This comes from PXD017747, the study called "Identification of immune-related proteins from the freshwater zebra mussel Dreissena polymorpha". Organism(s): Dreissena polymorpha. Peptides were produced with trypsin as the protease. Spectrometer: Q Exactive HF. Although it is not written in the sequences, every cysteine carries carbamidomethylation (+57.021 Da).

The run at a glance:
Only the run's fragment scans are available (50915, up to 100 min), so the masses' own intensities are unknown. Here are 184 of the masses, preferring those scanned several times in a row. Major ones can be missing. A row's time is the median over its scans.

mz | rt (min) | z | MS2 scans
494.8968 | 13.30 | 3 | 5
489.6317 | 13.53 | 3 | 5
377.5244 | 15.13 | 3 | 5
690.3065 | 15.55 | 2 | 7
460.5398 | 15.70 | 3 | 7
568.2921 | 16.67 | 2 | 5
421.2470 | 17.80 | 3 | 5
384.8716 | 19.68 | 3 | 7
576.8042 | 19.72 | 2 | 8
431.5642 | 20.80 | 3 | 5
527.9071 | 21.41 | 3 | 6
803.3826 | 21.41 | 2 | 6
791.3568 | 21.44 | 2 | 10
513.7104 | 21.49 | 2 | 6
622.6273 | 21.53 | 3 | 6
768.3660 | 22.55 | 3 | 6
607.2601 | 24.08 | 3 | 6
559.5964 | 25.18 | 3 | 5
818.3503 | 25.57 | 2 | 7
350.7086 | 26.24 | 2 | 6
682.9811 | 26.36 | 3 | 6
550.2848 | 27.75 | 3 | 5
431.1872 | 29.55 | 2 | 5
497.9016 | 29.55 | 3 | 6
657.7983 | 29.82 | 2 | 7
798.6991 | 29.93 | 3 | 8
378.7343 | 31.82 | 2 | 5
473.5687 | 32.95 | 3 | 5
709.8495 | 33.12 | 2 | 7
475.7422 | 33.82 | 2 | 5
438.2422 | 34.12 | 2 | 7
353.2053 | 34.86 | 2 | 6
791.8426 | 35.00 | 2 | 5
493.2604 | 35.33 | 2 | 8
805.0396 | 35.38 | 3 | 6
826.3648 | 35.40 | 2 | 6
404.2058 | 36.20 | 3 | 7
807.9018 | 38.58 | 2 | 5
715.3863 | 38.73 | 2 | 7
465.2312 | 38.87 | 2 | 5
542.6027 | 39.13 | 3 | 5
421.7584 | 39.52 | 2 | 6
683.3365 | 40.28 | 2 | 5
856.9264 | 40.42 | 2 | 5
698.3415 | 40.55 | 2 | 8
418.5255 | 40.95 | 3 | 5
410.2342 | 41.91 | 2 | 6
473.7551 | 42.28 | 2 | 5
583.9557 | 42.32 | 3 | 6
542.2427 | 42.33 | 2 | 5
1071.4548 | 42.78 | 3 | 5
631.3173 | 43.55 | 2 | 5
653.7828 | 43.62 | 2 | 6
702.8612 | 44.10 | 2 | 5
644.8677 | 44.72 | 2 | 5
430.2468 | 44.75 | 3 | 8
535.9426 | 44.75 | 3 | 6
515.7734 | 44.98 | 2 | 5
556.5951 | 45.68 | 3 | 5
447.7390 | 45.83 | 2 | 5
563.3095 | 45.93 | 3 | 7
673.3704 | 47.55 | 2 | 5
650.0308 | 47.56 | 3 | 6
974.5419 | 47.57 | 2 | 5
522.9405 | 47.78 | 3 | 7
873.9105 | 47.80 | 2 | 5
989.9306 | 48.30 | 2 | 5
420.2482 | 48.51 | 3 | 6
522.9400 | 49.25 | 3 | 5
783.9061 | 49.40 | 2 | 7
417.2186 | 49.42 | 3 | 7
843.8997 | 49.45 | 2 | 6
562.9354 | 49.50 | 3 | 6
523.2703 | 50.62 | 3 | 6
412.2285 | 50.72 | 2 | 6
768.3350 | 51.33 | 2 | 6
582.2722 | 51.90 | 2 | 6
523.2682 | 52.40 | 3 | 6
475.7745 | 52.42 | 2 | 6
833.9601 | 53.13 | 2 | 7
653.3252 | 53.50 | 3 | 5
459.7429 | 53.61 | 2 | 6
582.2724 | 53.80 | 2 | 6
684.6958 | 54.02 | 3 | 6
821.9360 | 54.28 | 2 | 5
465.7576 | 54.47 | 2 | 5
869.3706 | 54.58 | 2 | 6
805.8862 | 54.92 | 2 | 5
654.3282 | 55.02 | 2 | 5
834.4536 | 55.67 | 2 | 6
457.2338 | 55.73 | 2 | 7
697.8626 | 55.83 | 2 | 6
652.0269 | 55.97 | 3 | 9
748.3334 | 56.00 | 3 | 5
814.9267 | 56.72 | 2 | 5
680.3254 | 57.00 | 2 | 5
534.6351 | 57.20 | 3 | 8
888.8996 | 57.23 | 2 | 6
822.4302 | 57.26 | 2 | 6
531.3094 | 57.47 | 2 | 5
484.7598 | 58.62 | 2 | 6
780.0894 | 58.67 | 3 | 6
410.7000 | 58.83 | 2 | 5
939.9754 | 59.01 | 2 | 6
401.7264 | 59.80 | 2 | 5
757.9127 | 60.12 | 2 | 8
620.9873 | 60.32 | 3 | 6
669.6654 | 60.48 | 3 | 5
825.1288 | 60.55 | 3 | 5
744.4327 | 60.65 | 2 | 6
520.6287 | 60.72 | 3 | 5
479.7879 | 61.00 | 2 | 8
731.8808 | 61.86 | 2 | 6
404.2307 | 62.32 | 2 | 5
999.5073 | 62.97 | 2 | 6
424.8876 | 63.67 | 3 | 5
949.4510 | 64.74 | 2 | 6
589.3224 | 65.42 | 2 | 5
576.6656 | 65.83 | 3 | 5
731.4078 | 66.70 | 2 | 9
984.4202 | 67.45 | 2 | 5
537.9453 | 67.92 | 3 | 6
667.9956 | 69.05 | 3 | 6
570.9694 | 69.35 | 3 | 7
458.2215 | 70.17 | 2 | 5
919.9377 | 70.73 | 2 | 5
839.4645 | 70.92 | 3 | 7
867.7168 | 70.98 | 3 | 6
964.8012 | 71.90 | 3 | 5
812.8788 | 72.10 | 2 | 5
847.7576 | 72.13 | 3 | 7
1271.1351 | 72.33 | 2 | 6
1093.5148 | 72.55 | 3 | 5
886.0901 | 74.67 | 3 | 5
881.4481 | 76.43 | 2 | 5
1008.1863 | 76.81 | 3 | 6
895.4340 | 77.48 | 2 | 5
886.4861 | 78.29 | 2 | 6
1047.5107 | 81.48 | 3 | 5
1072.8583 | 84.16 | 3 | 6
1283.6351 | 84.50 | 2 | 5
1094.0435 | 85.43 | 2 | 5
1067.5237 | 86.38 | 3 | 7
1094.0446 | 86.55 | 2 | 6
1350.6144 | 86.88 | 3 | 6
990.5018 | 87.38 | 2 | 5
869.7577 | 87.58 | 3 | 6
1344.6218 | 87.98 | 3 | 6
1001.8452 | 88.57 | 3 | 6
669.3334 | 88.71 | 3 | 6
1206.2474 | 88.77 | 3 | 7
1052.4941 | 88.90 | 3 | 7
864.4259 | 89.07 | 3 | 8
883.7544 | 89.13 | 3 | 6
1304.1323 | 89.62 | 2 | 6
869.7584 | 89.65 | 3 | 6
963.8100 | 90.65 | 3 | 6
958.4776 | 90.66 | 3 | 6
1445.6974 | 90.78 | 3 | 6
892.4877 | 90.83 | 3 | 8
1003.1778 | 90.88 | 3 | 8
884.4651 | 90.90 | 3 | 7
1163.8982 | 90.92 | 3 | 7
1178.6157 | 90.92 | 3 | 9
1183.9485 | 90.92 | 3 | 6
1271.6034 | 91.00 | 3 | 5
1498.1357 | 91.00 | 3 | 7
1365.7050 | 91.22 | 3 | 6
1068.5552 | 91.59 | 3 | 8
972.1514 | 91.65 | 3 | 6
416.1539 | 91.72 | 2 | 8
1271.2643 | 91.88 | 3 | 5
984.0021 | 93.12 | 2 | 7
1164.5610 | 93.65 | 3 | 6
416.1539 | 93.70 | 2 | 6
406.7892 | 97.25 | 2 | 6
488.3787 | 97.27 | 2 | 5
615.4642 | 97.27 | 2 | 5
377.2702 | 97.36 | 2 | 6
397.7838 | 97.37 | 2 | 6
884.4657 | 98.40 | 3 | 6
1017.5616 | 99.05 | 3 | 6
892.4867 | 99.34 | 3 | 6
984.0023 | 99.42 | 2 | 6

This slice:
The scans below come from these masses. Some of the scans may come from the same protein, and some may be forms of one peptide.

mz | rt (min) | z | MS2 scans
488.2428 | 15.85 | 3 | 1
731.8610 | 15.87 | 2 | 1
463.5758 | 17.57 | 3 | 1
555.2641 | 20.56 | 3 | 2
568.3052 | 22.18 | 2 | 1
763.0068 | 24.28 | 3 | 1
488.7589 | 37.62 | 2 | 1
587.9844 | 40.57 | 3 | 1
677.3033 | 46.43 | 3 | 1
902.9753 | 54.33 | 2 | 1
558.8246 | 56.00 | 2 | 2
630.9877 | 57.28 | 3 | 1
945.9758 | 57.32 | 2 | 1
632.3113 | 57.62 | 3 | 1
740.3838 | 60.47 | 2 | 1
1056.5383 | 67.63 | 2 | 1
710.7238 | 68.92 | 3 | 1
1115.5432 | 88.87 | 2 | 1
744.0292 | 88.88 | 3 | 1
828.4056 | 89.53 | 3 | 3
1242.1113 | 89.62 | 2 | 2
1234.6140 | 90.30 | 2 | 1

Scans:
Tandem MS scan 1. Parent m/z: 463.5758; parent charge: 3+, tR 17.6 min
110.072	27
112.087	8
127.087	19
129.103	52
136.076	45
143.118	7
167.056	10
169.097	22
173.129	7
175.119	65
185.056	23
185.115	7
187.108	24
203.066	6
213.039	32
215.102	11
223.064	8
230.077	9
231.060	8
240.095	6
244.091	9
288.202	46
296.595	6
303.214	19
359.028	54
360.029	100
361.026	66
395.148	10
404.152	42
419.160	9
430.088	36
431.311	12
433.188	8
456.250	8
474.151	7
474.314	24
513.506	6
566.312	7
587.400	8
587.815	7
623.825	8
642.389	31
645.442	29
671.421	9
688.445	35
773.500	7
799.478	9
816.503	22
Labelled peaks:
- 112.087: immonium R-NH3
- 175.119: y1
- 187.108: a2
- 215.102: b2
- 303.214: y2
- 474.314: y3
- 587.400: y4
- 587.815: y9++
- 671.421: y5-NH3
- 688.445: y5
- 799.478: y6-NH3
- 816.503: y6
Proposed peptide: VDDNEQTIK(carb)KR
Match probability: 0.90
Next best: none close

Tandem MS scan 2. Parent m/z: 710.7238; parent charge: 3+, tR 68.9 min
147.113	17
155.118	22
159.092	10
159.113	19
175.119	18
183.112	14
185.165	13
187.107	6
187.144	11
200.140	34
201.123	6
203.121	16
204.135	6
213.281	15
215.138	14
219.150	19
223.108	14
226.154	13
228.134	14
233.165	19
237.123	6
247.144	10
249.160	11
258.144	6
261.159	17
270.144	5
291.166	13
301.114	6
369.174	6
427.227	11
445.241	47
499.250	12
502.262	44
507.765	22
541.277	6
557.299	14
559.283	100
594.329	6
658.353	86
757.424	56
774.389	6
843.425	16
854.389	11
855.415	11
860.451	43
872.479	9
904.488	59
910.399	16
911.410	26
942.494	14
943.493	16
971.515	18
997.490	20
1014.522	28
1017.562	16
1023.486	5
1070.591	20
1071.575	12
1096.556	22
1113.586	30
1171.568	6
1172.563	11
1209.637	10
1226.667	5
Labelled peaks:
- 147.113: y1
- 187.107: y2-NH3
- 204.135: y2
- 219.150: FV-CO internal
- 233.165: IF-CO internal
- 247.144: FV internal
- 261.159: IF internal
- 291.166: y3
- 301.114: b4-H2O
- 427.227: y5-H2O
- 445.241: y5
- 499.250: b10-NH3++
- 502.262: y6
- 507.765: b10++
- 541.277: y7-H2O
- 557.299: b11++
- 559.283: y7
- 658.353: y8
- 757.424: y9
- 843.425: b9
- 904.488: y10
- 997.490: b10-NH3
- 1014.522: b10
- 1017.562: y11
- 1096.556: b11-NH3
- 1113.586: b11
- 1209.637: b12-NH3
- 1226.667: b12
Proposed peptide: SGSSPLKDAK(carb)VIFVVGGPGSGK
Match probability: 0.90
Next best: none close

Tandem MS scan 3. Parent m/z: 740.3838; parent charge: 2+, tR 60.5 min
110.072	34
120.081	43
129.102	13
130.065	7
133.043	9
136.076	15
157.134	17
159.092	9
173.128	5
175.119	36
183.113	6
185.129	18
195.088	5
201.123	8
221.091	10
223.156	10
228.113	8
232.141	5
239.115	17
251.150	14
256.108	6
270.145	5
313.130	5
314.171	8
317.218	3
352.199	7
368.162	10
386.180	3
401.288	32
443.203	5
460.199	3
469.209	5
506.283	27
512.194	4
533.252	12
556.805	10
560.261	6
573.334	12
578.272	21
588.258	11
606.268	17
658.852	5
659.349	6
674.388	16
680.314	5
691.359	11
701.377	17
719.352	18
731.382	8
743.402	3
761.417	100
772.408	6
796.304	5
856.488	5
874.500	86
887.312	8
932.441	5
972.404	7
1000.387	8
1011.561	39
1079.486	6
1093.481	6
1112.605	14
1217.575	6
Labelled peaks:
- 110.072: immonium H
- 120.081: immonium F
- 136.076: immonium Y
- 173.128: LS-CO internal
- 175.119: y1
- 183.113: LS-H2O internal
- 201.123: LS internal
- 221.091: b2
- 223.156: HL-CO internal
- 239.115: TH internal
- 251.150: HL internal
- 352.199: THL internal
- 368.162: b3
- 386.180: FTH internal
- 401.288: y3
- 443.203: GFTH internal
- 469.209: b4
- 506.283: y9++
- 556.805: y10++
- 573.334: y5
- 578.272: a5
- 588.258: b5-H2O
- 606.268: b5
- 658.852: y12++
- 659.349: y12++ 13C
- 674.388: y6
- 691.359: a6
- 719.352: b6
- 731.382: precursor-H2O++
- 743.402: y7-H2O
- 761.417: y7
- 856.488: y8-H2O
- 874.500: y8
- 1011.561: y9
- 1079.486: b10
- 1112.605: y10
Proposed peptide: YGFTHLSTGDLLR
Match probability: 0.99
Next best: none close

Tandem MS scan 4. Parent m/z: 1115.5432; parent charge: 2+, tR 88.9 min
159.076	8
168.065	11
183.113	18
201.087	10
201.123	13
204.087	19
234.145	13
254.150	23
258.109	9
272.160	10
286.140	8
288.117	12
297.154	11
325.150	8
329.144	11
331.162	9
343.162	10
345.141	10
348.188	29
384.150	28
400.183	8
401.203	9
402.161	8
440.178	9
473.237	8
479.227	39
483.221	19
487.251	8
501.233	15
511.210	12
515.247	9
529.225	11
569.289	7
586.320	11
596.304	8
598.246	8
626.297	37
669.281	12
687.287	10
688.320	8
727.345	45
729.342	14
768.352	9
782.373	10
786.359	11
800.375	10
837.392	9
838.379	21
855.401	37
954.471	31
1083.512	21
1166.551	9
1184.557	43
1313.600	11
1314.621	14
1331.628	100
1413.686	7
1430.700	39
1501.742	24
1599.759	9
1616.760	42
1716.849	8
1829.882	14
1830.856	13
Labelled peaks:
- 159.076: SA internal
- 183.113: b2-H2O
- 201.087: AE internal
- 201.123: b2
- 234.145: y2
- 254.150: b3-H2O
- 258.109: AEG internal
- 272.160: b3
- 286.140: VDA internal
- 288.117: SAE internal
- 329.144: GGVD internal
- 331.162: y3-NH3
- 343.162: EGGV internal
- 345.141: SAEG internal
- 348.188: y3
- 401.203: b4
- 479.227: y4
- 487.251: a6
- 515.247: b6
- 596.304: b7-H2O
- 626.297: y5
- 727.345: y6
- 729.342: b8
- 782.373: b9-H2O
- 800.375: b9
- 837.392: y7-H2O
- 838.379: y7-NH3
- 855.401: y7
- 954.471: y8
- 1083.512: y9
- 1166.551: y10-H2O
- 1184.557: y10
- 1331.628: y11
- 1430.700: y12
- 1501.742: y13
- 1616.760: y14
- 1829.882: y17
Proposed peptide: ISAEGGVDAVFTEVQTFMNSK
Match probability: 0.99
Next best: none close

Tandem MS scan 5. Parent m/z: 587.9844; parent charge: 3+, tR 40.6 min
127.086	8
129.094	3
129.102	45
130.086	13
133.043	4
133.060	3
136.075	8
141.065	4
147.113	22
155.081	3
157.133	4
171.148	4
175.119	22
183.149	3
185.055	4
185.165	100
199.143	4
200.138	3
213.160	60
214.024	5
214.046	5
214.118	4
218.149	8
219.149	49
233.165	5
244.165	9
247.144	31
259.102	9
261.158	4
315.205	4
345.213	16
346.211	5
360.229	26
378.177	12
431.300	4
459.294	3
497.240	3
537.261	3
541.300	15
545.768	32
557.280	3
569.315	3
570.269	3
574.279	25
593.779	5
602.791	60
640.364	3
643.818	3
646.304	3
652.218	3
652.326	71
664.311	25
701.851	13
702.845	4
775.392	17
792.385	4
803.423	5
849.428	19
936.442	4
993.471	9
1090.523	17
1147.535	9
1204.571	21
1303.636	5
Labelled peaks:
- 127.086: GP-CO internal
- 129.102: y1-H2O
- 130.086: y1-NH3
- 133.043: immonium C(cam)
- 147.113: y1
- 155.081: GP internal
- 171.148: VV-CO internal
- 185.165: a2
- 199.143: VV internal
- 200.138: y2-H2O
- 213.160: b2
- 214.118: VGG internal
- 218.149: y2
- 219.149: FV-CO internal
- 233.165: IF-CO internal
- 247.144: FV internal
- 261.158: IF internal
- 346.211: FVV internal
- 360.229: b3
- 378.177: y3
- 431.300: a4
- 459.294: b4
- 497.240: y10++
- 537.261: y11-NH3++
- 541.300: b12-NH3++
- 545.768: y11++
- 569.315: b13-H2O++
- 574.279: y12++
- 593.779: y13-H2O++
- 602.791: y13++
- 643.818: y14-NH3++
- 646.304: y6-H2O
- 652.326: y14++
- 664.311: y6
- 701.851: y15++
- 775.392: y16++
- 849.428: y8
- 936.442: y9
- 993.471: y10
- 1090.523: y11
- 1147.535: y12
- 1204.571: y13
- 1303.636: y14
Proposed peptide: VIFVVGGPGSGKGTQCAK
Match probability: 0.99
Next best: none close

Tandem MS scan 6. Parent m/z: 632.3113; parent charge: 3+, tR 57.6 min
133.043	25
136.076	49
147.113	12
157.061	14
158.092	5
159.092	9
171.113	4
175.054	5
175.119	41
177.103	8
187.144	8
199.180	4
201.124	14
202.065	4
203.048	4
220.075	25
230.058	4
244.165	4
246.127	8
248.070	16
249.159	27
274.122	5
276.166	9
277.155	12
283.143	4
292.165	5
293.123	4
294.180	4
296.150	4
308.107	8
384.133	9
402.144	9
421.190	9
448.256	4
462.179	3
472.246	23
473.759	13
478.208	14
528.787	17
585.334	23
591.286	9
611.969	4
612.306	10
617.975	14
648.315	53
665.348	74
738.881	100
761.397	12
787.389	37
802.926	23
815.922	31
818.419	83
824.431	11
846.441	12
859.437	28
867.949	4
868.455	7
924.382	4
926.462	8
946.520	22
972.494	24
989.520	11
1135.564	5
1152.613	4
Labelled peaks:
- 133.043: a1
- 158.092: y1-NH3
- 175.119: y1
- 220.075: a2
- 230.058: b2-H2O
- 246.127: CL-CO internal
- 248.070: b2
- 274.122: CL internal
- 308.107: FC internal
- 402.144: b3-NH3
- 421.190: FCL internal
- 472.246: y7++
- 528.787: y8++
- 585.334: y9++
- 665.348: y10++
- 738.881: y11++
- 787.389: y6
- 815.922: y12-NH3++
- 824.431: y12++
- 859.437: y13-NH3++
- 867.949: y13++
- 868.455: y13++ 13C
- 926.462: y7-NH3
Proposed peptide: CSK(carb)FCLIRPLCQNR
Match probability: 0.90
Next best: none close

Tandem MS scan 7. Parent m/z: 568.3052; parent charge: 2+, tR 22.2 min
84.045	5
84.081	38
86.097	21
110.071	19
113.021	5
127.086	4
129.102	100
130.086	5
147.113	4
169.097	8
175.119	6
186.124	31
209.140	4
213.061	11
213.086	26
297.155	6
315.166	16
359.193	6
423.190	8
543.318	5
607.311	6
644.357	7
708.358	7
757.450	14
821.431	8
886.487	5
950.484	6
Labelled peaks:
- 84.045: immonium E-H2O
- 84.081: immonium K-NH3
- 86.097: immonium L/I
- 129.102: y1-H2O
- 130.086: y1-NH3
- 147.113: y1
- 169.097: b2-NH3
- 186.124: b2
- 297.155: b3-H2O
- 315.166: b3
- 359.193: y3-CH4SO
- 423.190: y3
- 607.311: y5
- 644.357: y6-CH4SO
- 708.358: y6
- 886.487: y8-CH4SO
- 950.484: y8
Proposed peptide: GKELTAIM(ox)EK
Match probability: 0.99
Next best: none close

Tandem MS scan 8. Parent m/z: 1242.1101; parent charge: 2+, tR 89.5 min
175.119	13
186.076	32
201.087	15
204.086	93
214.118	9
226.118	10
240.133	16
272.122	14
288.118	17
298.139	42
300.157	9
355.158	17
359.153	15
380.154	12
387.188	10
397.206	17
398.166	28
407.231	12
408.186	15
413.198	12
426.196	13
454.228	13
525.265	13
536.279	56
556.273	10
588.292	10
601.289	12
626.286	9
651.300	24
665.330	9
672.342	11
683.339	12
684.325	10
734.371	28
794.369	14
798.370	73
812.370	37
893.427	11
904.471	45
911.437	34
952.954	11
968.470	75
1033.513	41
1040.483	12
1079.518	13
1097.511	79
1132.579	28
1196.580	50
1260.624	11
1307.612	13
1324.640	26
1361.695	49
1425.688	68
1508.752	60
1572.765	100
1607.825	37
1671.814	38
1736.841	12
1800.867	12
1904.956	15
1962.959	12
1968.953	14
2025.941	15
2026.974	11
Labelled peaks:
- 201.087: AE internal
- 226.118: AGP internal
- 240.133: b3-H2O
- 272.122: AEA internal
- 288.118: SAE internal
- 298.139: PAE internal
- 300.157: AEV internal
- 355.158: EAGP internal
- 359.153: SAEA internal
- 387.188: b4
- 397.206: PAEV internal
- 407.231: y3
- 536.279: y4
- 651.300: y5
- 665.330: b8-H2O
- 683.339: b8
- 734.371: y6-CH4SO
- 794.369: b9-H2O
- 798.370: y6
- 812.370: b9
- 893.427: b10-H2O
- 904.471: y8-CH4SO
- 911.437: b10
- 968.470: y8
- 1033.513: y9-CH4SO
- 1040.483: y19-NH3++
- 1079.518: y9-H2O
- 1097.511: y9
- 1132.579: y10-CH4SO
- 1196.580: y10
- 1307.612: y11-NH3
- 1324.640: y11
- 1361.695: y12-CH4SO
- 1425.688: y12
- 1508.752: y13-CH4SO
- 1572.765: b16
- 1607.825: y14-CH4SO
- 1671.814: y14
- 1800.867: y15
- 1904.956: y17-CH4SO
- 1968.953: y17
Proposed peptide: VSAEAGPAEVFTQVEGIFDEM(ox)LK
Match probability: 0.99
Next best: none close

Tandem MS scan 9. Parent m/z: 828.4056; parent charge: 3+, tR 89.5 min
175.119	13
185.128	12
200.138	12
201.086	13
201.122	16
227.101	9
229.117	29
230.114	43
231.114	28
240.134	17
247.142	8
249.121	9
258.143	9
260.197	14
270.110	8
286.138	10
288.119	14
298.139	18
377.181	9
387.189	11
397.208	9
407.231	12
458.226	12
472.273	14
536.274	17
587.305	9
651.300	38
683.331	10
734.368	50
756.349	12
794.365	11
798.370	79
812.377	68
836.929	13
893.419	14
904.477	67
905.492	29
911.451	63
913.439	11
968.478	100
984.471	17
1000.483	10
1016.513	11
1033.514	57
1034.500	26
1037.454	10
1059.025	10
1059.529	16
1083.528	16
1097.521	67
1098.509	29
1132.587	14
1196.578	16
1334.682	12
The same neutral mass as scan 8, in a different charge state and at about the same time. Shared peaks include that scan's b10, y3, y4, y5, y6, y8, y9 and y10.
Labelled peaks:
- 201.086: AE internal
- 201.122: EV-CO internal
- 229.117: EV internal
- 230.114: TQ internal
- 231.114: FT-H2O internal
- 240.134: b3-H2O
- 247.142: VF internal
- 249.121: FT internal
- 258.143: b3
- 260.197: y2
- 270.110: SAE-H2O internal
- 286.138: VEG internal
- 288.119: SAE internal
- 298.139: PAE internal
- 377.181: FTQ internal
- 387.189: b4
- 397.208: PAEV internal
- 407.231: y3
- 458.226: b5
- 472.273: y4-CH4SO
- 536.274: y4
- 587.305: y5-CH4SO
- 651.300: y5
- 683.331: b8
- 734.368: y6-CH4SO
- 794.365: b9-H2O
- 798.370: y6
- 812.377: b9
- 893.419: b10-H2O
- 904.477: y8-CH4SO
- 911.451: b10
- 968.478: y8
- 1033.514: y9-CH4SO
- 1097.521: y9
- 1132.587: y10-CH4SO
- 1196.578: y10
Proposed peptide: VSAEAGPAEVFTQVEGIFDEM(ox)LK
Match probability: 0.99
Next best: none close

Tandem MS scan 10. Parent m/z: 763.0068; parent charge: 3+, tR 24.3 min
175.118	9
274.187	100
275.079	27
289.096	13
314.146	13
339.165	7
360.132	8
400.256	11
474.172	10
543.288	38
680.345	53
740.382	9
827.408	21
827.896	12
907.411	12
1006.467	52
Labelled peaks:
- 175.118: y1
- 274.187: y2
- 275.079: b3
- 289.096: CQ internal
- 360.132: CQA internal
- 474.172: b5
- 543.288: y5
- 680.345: y6
- 827.408: y15++
- 907.411: y16++
- 1006.467: y9
Proposed peptide: GGCQACPASTYKPNDHPGDVR
Match probability: 0.40
Next best: none close

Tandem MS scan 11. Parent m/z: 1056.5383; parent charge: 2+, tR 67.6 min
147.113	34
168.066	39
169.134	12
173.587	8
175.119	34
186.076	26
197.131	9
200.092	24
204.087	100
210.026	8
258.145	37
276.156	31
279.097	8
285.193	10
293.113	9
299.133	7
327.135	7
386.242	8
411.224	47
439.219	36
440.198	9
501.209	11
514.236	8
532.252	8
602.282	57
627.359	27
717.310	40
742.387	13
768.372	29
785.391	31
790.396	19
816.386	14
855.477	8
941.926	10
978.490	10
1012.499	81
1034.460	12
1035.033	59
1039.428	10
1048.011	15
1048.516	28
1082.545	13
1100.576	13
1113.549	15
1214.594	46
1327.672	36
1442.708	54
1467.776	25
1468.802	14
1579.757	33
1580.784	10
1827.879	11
Labelled peaks:
- 147.113: y1
- 169.134: PV-CO internal
- 197.131: PV internal
- 258.145: y2-H2O
- 276.156: y2
- 279.097: DY internal
- 285.193: b2
- 293.113: YE internal
- 327.135: YY internal
- 386.242: b3
- 411.224: PVVD internal
- 439.219: y3
- 501.209: TFHD internal
- 602.282: y4
- 717.310: y5
- 768.372: b6-NH3
- 785.391: b6
- 790.396: y13++
- 816.386: y6
- 1012.499: y8
- 1100.576: b9
- 1113.549: y9
- 1214.594: y10
- 1327.672: y11
- 1442.708: y12
- 1579.757: y13
- 1827.879: y15
Proposed peptide: LK(carb)TFHDITTPVVDYYEK
Match probability: 0.65
Next best: (carb)-LKTFHDITTPVVDYYEK (0.20)

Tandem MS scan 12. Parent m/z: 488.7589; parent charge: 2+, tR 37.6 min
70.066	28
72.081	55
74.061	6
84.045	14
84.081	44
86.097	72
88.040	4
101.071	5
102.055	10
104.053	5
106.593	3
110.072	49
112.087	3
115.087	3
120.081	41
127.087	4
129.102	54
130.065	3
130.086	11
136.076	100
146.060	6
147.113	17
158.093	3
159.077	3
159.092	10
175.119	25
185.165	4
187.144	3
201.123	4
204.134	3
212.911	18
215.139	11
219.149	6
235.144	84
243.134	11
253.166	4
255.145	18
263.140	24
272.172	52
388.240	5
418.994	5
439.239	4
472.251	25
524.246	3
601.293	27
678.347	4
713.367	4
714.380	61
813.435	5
Labelled peaks:
- 70.066: immonium P
- 72.081: immonium V
- 84.045: immonium E-H2O
- 86.097: immonium L/I
- 102.055: immonium E
- 112.087: immonium R-NH3
- 136.076: immonium Y
- 158.093: y1-NH3
- 175.119: y1
- 215.139: LE-CO internal
- 235.144: a2
- 243.134: LE internal
- 255.145: y2-NH3
- 263.140: b2
- 272.172: y2
- 472.251: y4
- 601.293: y5
- 714.380: y6
Proposed peptide: YVLEAEPR
Match probability: 0.99
Next best: none close

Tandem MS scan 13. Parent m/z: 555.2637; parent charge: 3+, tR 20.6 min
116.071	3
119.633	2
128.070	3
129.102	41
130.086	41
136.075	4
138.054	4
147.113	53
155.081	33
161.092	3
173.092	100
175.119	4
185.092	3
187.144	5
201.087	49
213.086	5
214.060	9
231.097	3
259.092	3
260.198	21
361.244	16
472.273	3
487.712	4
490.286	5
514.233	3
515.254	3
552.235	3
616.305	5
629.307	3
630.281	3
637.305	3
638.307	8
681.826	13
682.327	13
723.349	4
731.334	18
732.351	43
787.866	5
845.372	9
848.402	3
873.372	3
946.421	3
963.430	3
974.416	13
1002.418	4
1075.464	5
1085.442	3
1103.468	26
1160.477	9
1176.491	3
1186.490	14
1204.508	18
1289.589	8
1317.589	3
Labelled peaks: no assignments
Proposed peptide: not identified

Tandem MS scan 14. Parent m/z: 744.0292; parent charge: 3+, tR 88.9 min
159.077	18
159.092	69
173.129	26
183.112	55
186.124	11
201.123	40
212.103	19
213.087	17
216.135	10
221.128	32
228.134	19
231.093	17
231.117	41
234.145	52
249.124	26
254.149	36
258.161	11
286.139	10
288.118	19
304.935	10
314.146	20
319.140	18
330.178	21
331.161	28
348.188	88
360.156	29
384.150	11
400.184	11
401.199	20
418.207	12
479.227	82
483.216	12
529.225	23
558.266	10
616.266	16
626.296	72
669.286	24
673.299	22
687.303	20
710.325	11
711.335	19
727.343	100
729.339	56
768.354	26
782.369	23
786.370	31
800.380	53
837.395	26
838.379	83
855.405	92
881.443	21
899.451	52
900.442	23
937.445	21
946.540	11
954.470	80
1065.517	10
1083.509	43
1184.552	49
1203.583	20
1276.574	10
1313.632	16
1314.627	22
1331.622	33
Same neutral mass as scan 4, at another charge and at about the same time. Shared peaks include that scan's y4, y5, y6, y7, y8, y9, y10 and y11.
Labelled peaks:
- 159.077: SA internal
- 173.129: a2
- 183.112: b2-H2O
- 201.123: b2
- 216.135: y2-H2O
- 221.128: FT-CO internal
- 228.134: VQ internal
- 234.145: y2
- 249.124: FT internal
- 254.149: b3-H2O
- 286.139: VDA internal
- 288.118: SAE internal
- 330.178: y3-H2O
- 331.161: y3-NH3
- 348.188: y3
- 401.199: b4
- 479.227: y4
- 626.296: y5
- 710.325: y6-NH3
- 711.335: b8-H2O
- 727.343: y6
- 729.339: b8
- 782.369: b9-H2O
- 800.380: b9
- 837.395: y7-H2O
- 838.379: y7-NH3
- 855.405: y7
- 881.443: b10-H2O
- 899.451: b10
- 937.445: y8-NH3
- 954.470: y8
- 1083.509: y9
- 1184.552: y10
- 1313.632: y11-H2O
- 1314.627: y11-H2O 13C
- 1331.622: y11
Proposed peptide: ISAEGGVDAVFTEVQTFMNSK
Match probability: 0.99
Next best: none close

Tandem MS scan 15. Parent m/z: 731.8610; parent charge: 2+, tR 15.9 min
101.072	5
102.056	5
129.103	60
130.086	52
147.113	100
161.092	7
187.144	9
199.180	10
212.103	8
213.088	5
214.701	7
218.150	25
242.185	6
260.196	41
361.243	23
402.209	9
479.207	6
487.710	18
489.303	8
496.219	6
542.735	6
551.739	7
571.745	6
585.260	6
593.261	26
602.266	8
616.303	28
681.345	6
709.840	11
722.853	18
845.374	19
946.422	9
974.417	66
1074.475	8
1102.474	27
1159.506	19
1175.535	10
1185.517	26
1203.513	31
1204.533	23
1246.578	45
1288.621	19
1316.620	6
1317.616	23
Labelled peaks:
- 101.072: immonium Q
- 102.056: immonium E
- 129.103: y1-H2O
- 130.086: y1-NH3
- 147.113: y1
- 161.092: a2
- 242.185: y2-H2O
- 260.196: y2
- 361.243: y3
- 402.209: b4
- 487.710: b9++
- 489.303: y4
- 542.735: b10-H2O++
- 551.739: b10++
- 593.261: b11-H2O++
- 602.266: b11++
- 616.303: b6
- 722.853: precursor-H2O++
- 845.374: b8
- 946.422: a9
- 974.417: b9
- 1074.475: a10
- 1102.474: b10
- 1175.535: a11
- 1185.517: b11-H2O
- 1203.513: b11
- 1316.620: b12
Proposed peptide: TSGRVDDNEQTIK
Match probability: 0.99
Next best: none close

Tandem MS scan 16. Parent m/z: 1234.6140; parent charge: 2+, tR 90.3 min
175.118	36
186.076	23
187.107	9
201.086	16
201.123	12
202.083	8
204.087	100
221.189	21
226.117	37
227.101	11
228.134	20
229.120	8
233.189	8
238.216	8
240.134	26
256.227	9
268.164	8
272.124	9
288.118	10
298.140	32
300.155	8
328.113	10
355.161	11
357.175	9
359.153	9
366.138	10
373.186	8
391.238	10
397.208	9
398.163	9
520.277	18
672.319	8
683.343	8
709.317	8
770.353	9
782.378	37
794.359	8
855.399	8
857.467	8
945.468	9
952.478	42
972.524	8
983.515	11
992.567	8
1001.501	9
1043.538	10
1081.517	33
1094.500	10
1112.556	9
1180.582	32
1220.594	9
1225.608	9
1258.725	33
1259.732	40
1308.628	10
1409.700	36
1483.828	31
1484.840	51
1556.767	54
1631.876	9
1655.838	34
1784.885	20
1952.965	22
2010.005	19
Labelled peaks:
- 187.107: b2
- 226.117: AGP internal
- 240.134: b3-H2O
- 272.124: AEA internal
- 288.118: SAE internal
- 298.140: PAE internal
- 300.155: AEV internal
- 355.161: EAGP internal
- 357.175: QVE internal
- 359.153: SAEA internal
- 391.238: y3
- 397.208: PAEV internal
- 520.277: y4
- 683.343: b8
- 782.378: y6
- 794.359: b9-H2O
- 952.478: y8
- 1081.517: y9
- 1180.582: y10
- 1225.608: precursor-NH3++
- 1308.628: y11
- 1409.700: y12
- 1556.767: y13
- 1655.838: y14
- 1784.885: y15
- 1952.965: y17
- 2010.005: y18
Proposed peptide: VSAEAGPAEVFTQVEGIFDEMLK via the M+1 peak
Match probability: 0.99
Next best: none close

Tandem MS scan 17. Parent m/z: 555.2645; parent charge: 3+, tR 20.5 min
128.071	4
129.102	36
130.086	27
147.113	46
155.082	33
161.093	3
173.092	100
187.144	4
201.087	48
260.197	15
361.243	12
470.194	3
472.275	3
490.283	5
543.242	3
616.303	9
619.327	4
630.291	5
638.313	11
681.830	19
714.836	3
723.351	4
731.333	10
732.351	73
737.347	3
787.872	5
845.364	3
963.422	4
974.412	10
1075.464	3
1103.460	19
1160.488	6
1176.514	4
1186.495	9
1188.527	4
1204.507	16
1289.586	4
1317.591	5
Labelled peaks: no assignments
Proposed peptide: unassigned

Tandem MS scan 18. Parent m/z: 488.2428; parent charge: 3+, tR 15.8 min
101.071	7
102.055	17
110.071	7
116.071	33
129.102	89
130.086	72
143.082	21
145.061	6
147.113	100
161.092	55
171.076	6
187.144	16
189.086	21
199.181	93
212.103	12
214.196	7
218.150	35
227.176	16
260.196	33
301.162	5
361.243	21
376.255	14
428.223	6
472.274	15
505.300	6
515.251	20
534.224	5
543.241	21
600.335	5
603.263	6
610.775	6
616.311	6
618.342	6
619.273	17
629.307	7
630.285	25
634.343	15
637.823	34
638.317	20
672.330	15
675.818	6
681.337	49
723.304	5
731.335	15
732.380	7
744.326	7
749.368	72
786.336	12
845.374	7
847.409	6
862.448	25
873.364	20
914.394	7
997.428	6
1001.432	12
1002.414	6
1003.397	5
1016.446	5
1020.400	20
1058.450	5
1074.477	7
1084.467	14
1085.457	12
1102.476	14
Same neutral mass as scan 15, at another charge and at about the same time. Recurring here: scan 15's b6, b8, b10, y1, y2 and y3.
Labelled peaks:
- 101.071: immonium Q
- 102.055: immonium E
- 129.102: y1-H2O
- 130.086: y1-NH3
- 145.061: SG internal
- 147.113: y1
- 161.092: a2
- 171.076: b2-H2O
- 189.086: b2
- 260.196: y2
- 301.162: y5-NH3++
- 361.243: y3
- 428.223: GRVD internal
- 472.274: y4-NH3
- 600.335: y5-H2O
- 616.311: b6
- 618.342: y5
- 629.307: y11-NH3++
- 637.823: y11++
- 672.330: y12-H2O++
- 681.337: y12++
- 731.335: b7
- 732.380: y6
- 845.374: b8
- 847.409: y7
- 1074.477: a10
- 1084.467: b10-H2O
- 1085.457: b10-NH3
- 1102.476: b10
Proposed peptide: TSGRVDDNEQTIK
Match probability: 0.99
Next best: none close

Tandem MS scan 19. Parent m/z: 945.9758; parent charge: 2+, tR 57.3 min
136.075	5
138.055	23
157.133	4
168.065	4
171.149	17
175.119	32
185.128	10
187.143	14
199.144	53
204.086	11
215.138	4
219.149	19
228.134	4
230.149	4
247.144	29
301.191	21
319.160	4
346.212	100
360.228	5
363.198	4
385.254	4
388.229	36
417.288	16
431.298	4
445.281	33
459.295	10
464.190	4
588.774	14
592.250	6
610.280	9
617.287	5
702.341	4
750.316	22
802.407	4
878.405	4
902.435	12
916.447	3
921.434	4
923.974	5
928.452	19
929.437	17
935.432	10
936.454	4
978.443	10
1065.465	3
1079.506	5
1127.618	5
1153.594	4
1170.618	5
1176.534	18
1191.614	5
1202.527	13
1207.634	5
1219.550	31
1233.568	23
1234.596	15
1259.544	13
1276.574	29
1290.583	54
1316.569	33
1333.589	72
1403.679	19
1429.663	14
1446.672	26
Labelled peaks: no assignments
Proposed peptide: none found

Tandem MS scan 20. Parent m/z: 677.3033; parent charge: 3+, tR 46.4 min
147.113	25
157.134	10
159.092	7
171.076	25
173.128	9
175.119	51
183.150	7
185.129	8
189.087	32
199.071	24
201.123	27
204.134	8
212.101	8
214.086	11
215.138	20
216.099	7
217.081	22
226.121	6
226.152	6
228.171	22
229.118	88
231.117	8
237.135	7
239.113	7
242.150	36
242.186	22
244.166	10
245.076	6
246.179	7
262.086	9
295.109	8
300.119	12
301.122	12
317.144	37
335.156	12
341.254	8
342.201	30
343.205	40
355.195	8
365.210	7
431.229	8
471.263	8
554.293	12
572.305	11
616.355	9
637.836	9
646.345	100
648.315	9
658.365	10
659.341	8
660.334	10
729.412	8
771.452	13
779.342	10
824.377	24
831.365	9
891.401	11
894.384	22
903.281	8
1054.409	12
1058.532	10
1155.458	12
Labelled peaks: no assignments
Proposed peptide: unknown

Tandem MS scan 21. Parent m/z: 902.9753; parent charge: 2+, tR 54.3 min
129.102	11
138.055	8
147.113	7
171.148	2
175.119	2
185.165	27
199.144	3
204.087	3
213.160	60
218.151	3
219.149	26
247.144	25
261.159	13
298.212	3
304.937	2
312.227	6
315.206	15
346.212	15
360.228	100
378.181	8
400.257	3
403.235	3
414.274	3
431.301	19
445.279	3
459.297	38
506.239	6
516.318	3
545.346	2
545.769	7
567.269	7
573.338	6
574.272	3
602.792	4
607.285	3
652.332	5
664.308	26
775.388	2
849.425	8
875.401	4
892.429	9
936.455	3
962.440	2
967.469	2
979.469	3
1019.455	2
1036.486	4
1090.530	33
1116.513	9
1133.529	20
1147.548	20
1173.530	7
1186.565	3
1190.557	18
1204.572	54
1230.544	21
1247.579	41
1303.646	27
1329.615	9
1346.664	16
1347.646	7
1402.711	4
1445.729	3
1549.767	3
Labelled peaks: no assignments
Proposed peptide: no reliable match

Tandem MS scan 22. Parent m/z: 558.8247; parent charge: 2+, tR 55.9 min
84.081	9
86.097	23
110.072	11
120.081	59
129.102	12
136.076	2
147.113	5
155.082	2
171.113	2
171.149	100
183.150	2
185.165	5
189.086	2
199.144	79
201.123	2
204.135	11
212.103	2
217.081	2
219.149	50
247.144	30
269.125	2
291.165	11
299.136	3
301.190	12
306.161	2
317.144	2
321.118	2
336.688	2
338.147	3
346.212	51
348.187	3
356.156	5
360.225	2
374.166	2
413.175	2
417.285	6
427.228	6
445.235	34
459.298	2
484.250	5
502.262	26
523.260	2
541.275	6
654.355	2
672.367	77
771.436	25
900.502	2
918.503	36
Labelled peaks:
- 84.081: immonium K-NH3
- 86.097: immonium L/I
- 120.081: immonium F
- 129.102: y1-H2O
- 147.113: y1
- 155.082: GP internal
- 171.113: IG internal
- 171.149: a2
- 199.144: b2
- 204.135: y2
- 212.103: GGP internal
- 219.149: VF-CO internal
- 247.144: VF internal
- 269.125: GGPG internal
- 291.165: y3
- 299.136: GPGS internal
- 336.688: y8++
- 346.212: b3
- 348.187: y4
- 360.225: FVI internal
- 427.228: y5-H2O
- 445.235: y5
- 459.298: VFVI internal
- 484.250: y6-H2O
- 502.262: y6
- 541.275: y7-H2O
- 654.355: y8-H2O
- 672.367: y8
- 771.436: y9
- 900.502: y10-H2O
- 918.503: y10
Proposed peptide: VVFVIGGPGSGK
Match probability: 0.99
Next best: none close

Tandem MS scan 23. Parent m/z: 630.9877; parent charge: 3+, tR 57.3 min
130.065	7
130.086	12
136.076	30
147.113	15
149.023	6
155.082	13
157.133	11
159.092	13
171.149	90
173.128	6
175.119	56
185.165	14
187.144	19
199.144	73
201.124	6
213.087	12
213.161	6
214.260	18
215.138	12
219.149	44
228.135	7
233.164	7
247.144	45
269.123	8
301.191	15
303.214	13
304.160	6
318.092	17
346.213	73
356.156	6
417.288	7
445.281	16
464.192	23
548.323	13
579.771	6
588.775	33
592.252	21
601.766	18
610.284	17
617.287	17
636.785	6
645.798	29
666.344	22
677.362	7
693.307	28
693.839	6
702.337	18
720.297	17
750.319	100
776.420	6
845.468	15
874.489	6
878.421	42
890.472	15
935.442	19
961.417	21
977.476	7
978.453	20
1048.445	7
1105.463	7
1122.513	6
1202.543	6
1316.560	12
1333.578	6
Labelled peaks: no assignments
Proposed peptide: no reliable match

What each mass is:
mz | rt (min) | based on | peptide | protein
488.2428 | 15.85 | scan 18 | TSGRVDDNEQTIK | adenylate kinase (A0A9D4FHM8)
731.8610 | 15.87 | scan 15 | TSGRVDDNEQTIK | adenylate kinase (A0A9D4FHM8)
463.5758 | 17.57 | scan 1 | VDDNEQTIK(carb)KR | adenylate kinase (A0A9D4FHM8)
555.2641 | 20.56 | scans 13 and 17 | not assigned | -
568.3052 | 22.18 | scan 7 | GKELTAIM(ox)EK | adenylate kinase (A0A9D4FHM8)
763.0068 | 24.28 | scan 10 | GGCQACPASTYKPNDHPGDVR (only a guess) | -
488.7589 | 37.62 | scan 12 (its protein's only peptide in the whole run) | YVLEAEPR | Uncharacterized protein (A0A9D4G540) (rests on one peptide)
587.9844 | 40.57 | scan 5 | VIFVVGGPGSGKGTQCAK | adenylate kinase (A0A9D4FHM8)
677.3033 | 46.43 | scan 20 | not assigned | -
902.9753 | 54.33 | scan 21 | not assigned | -
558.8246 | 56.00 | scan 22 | VVFVIGGPGSGK | adenylate kinase (A0A9D4FHM8)
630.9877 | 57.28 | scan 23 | not assigned | -
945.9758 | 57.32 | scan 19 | not assigned | -
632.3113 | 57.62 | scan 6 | CSK(carb)FCLIRPLCQNR | Uncharacterized protein (A0A9D4DCV8)
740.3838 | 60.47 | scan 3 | YGFTHLSTGDLLR | adenylate kinase (A0A9D4FHM8)
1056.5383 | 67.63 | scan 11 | LK(carb)TFHDITTPVVDYYEK (site uncertain) | adenylate kinase (A0A9D4FHM8)
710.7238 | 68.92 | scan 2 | SGSSPLKDAK(carb)VIFVVGGPGSGK | adenylate kinase (A0A9D4FHM8)
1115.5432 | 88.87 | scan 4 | ISAEGGVDAVFTEVQTFMNSK | adenylate kinase (A0A9D4FHM8)
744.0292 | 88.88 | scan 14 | ISAEGGVDAVFTEVQTFMNSK | adenylate kinase (A0A9D4FHM8)
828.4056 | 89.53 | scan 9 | VSAEAGPAEVFTQVEGIFDEM(ox)LK | adenylate kinase (A0A9D4FHM8)
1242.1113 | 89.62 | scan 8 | VSAEAGPAEVFTQVEGIFDEM(ox)LK | adenylate kinase (A0A9D4FHM8)
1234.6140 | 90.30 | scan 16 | VSAEAGPAEVFTQVEGIFDEMLK via the M+1 peak | adenylate kinase (A0A9D4FHM8)

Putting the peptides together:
- Scans 1, 2, 3, 4, 5, 7, 8, 9, 11, 14, 15, 16, 18 and 22: 10 peptides of adenylate kinase (DPMN_152544, A0A9D4FHM8). These scans cover residues 25-36, 47-59, 69-78, 165-181, 188-238, 346-360 and 384-404 of its 406 residues.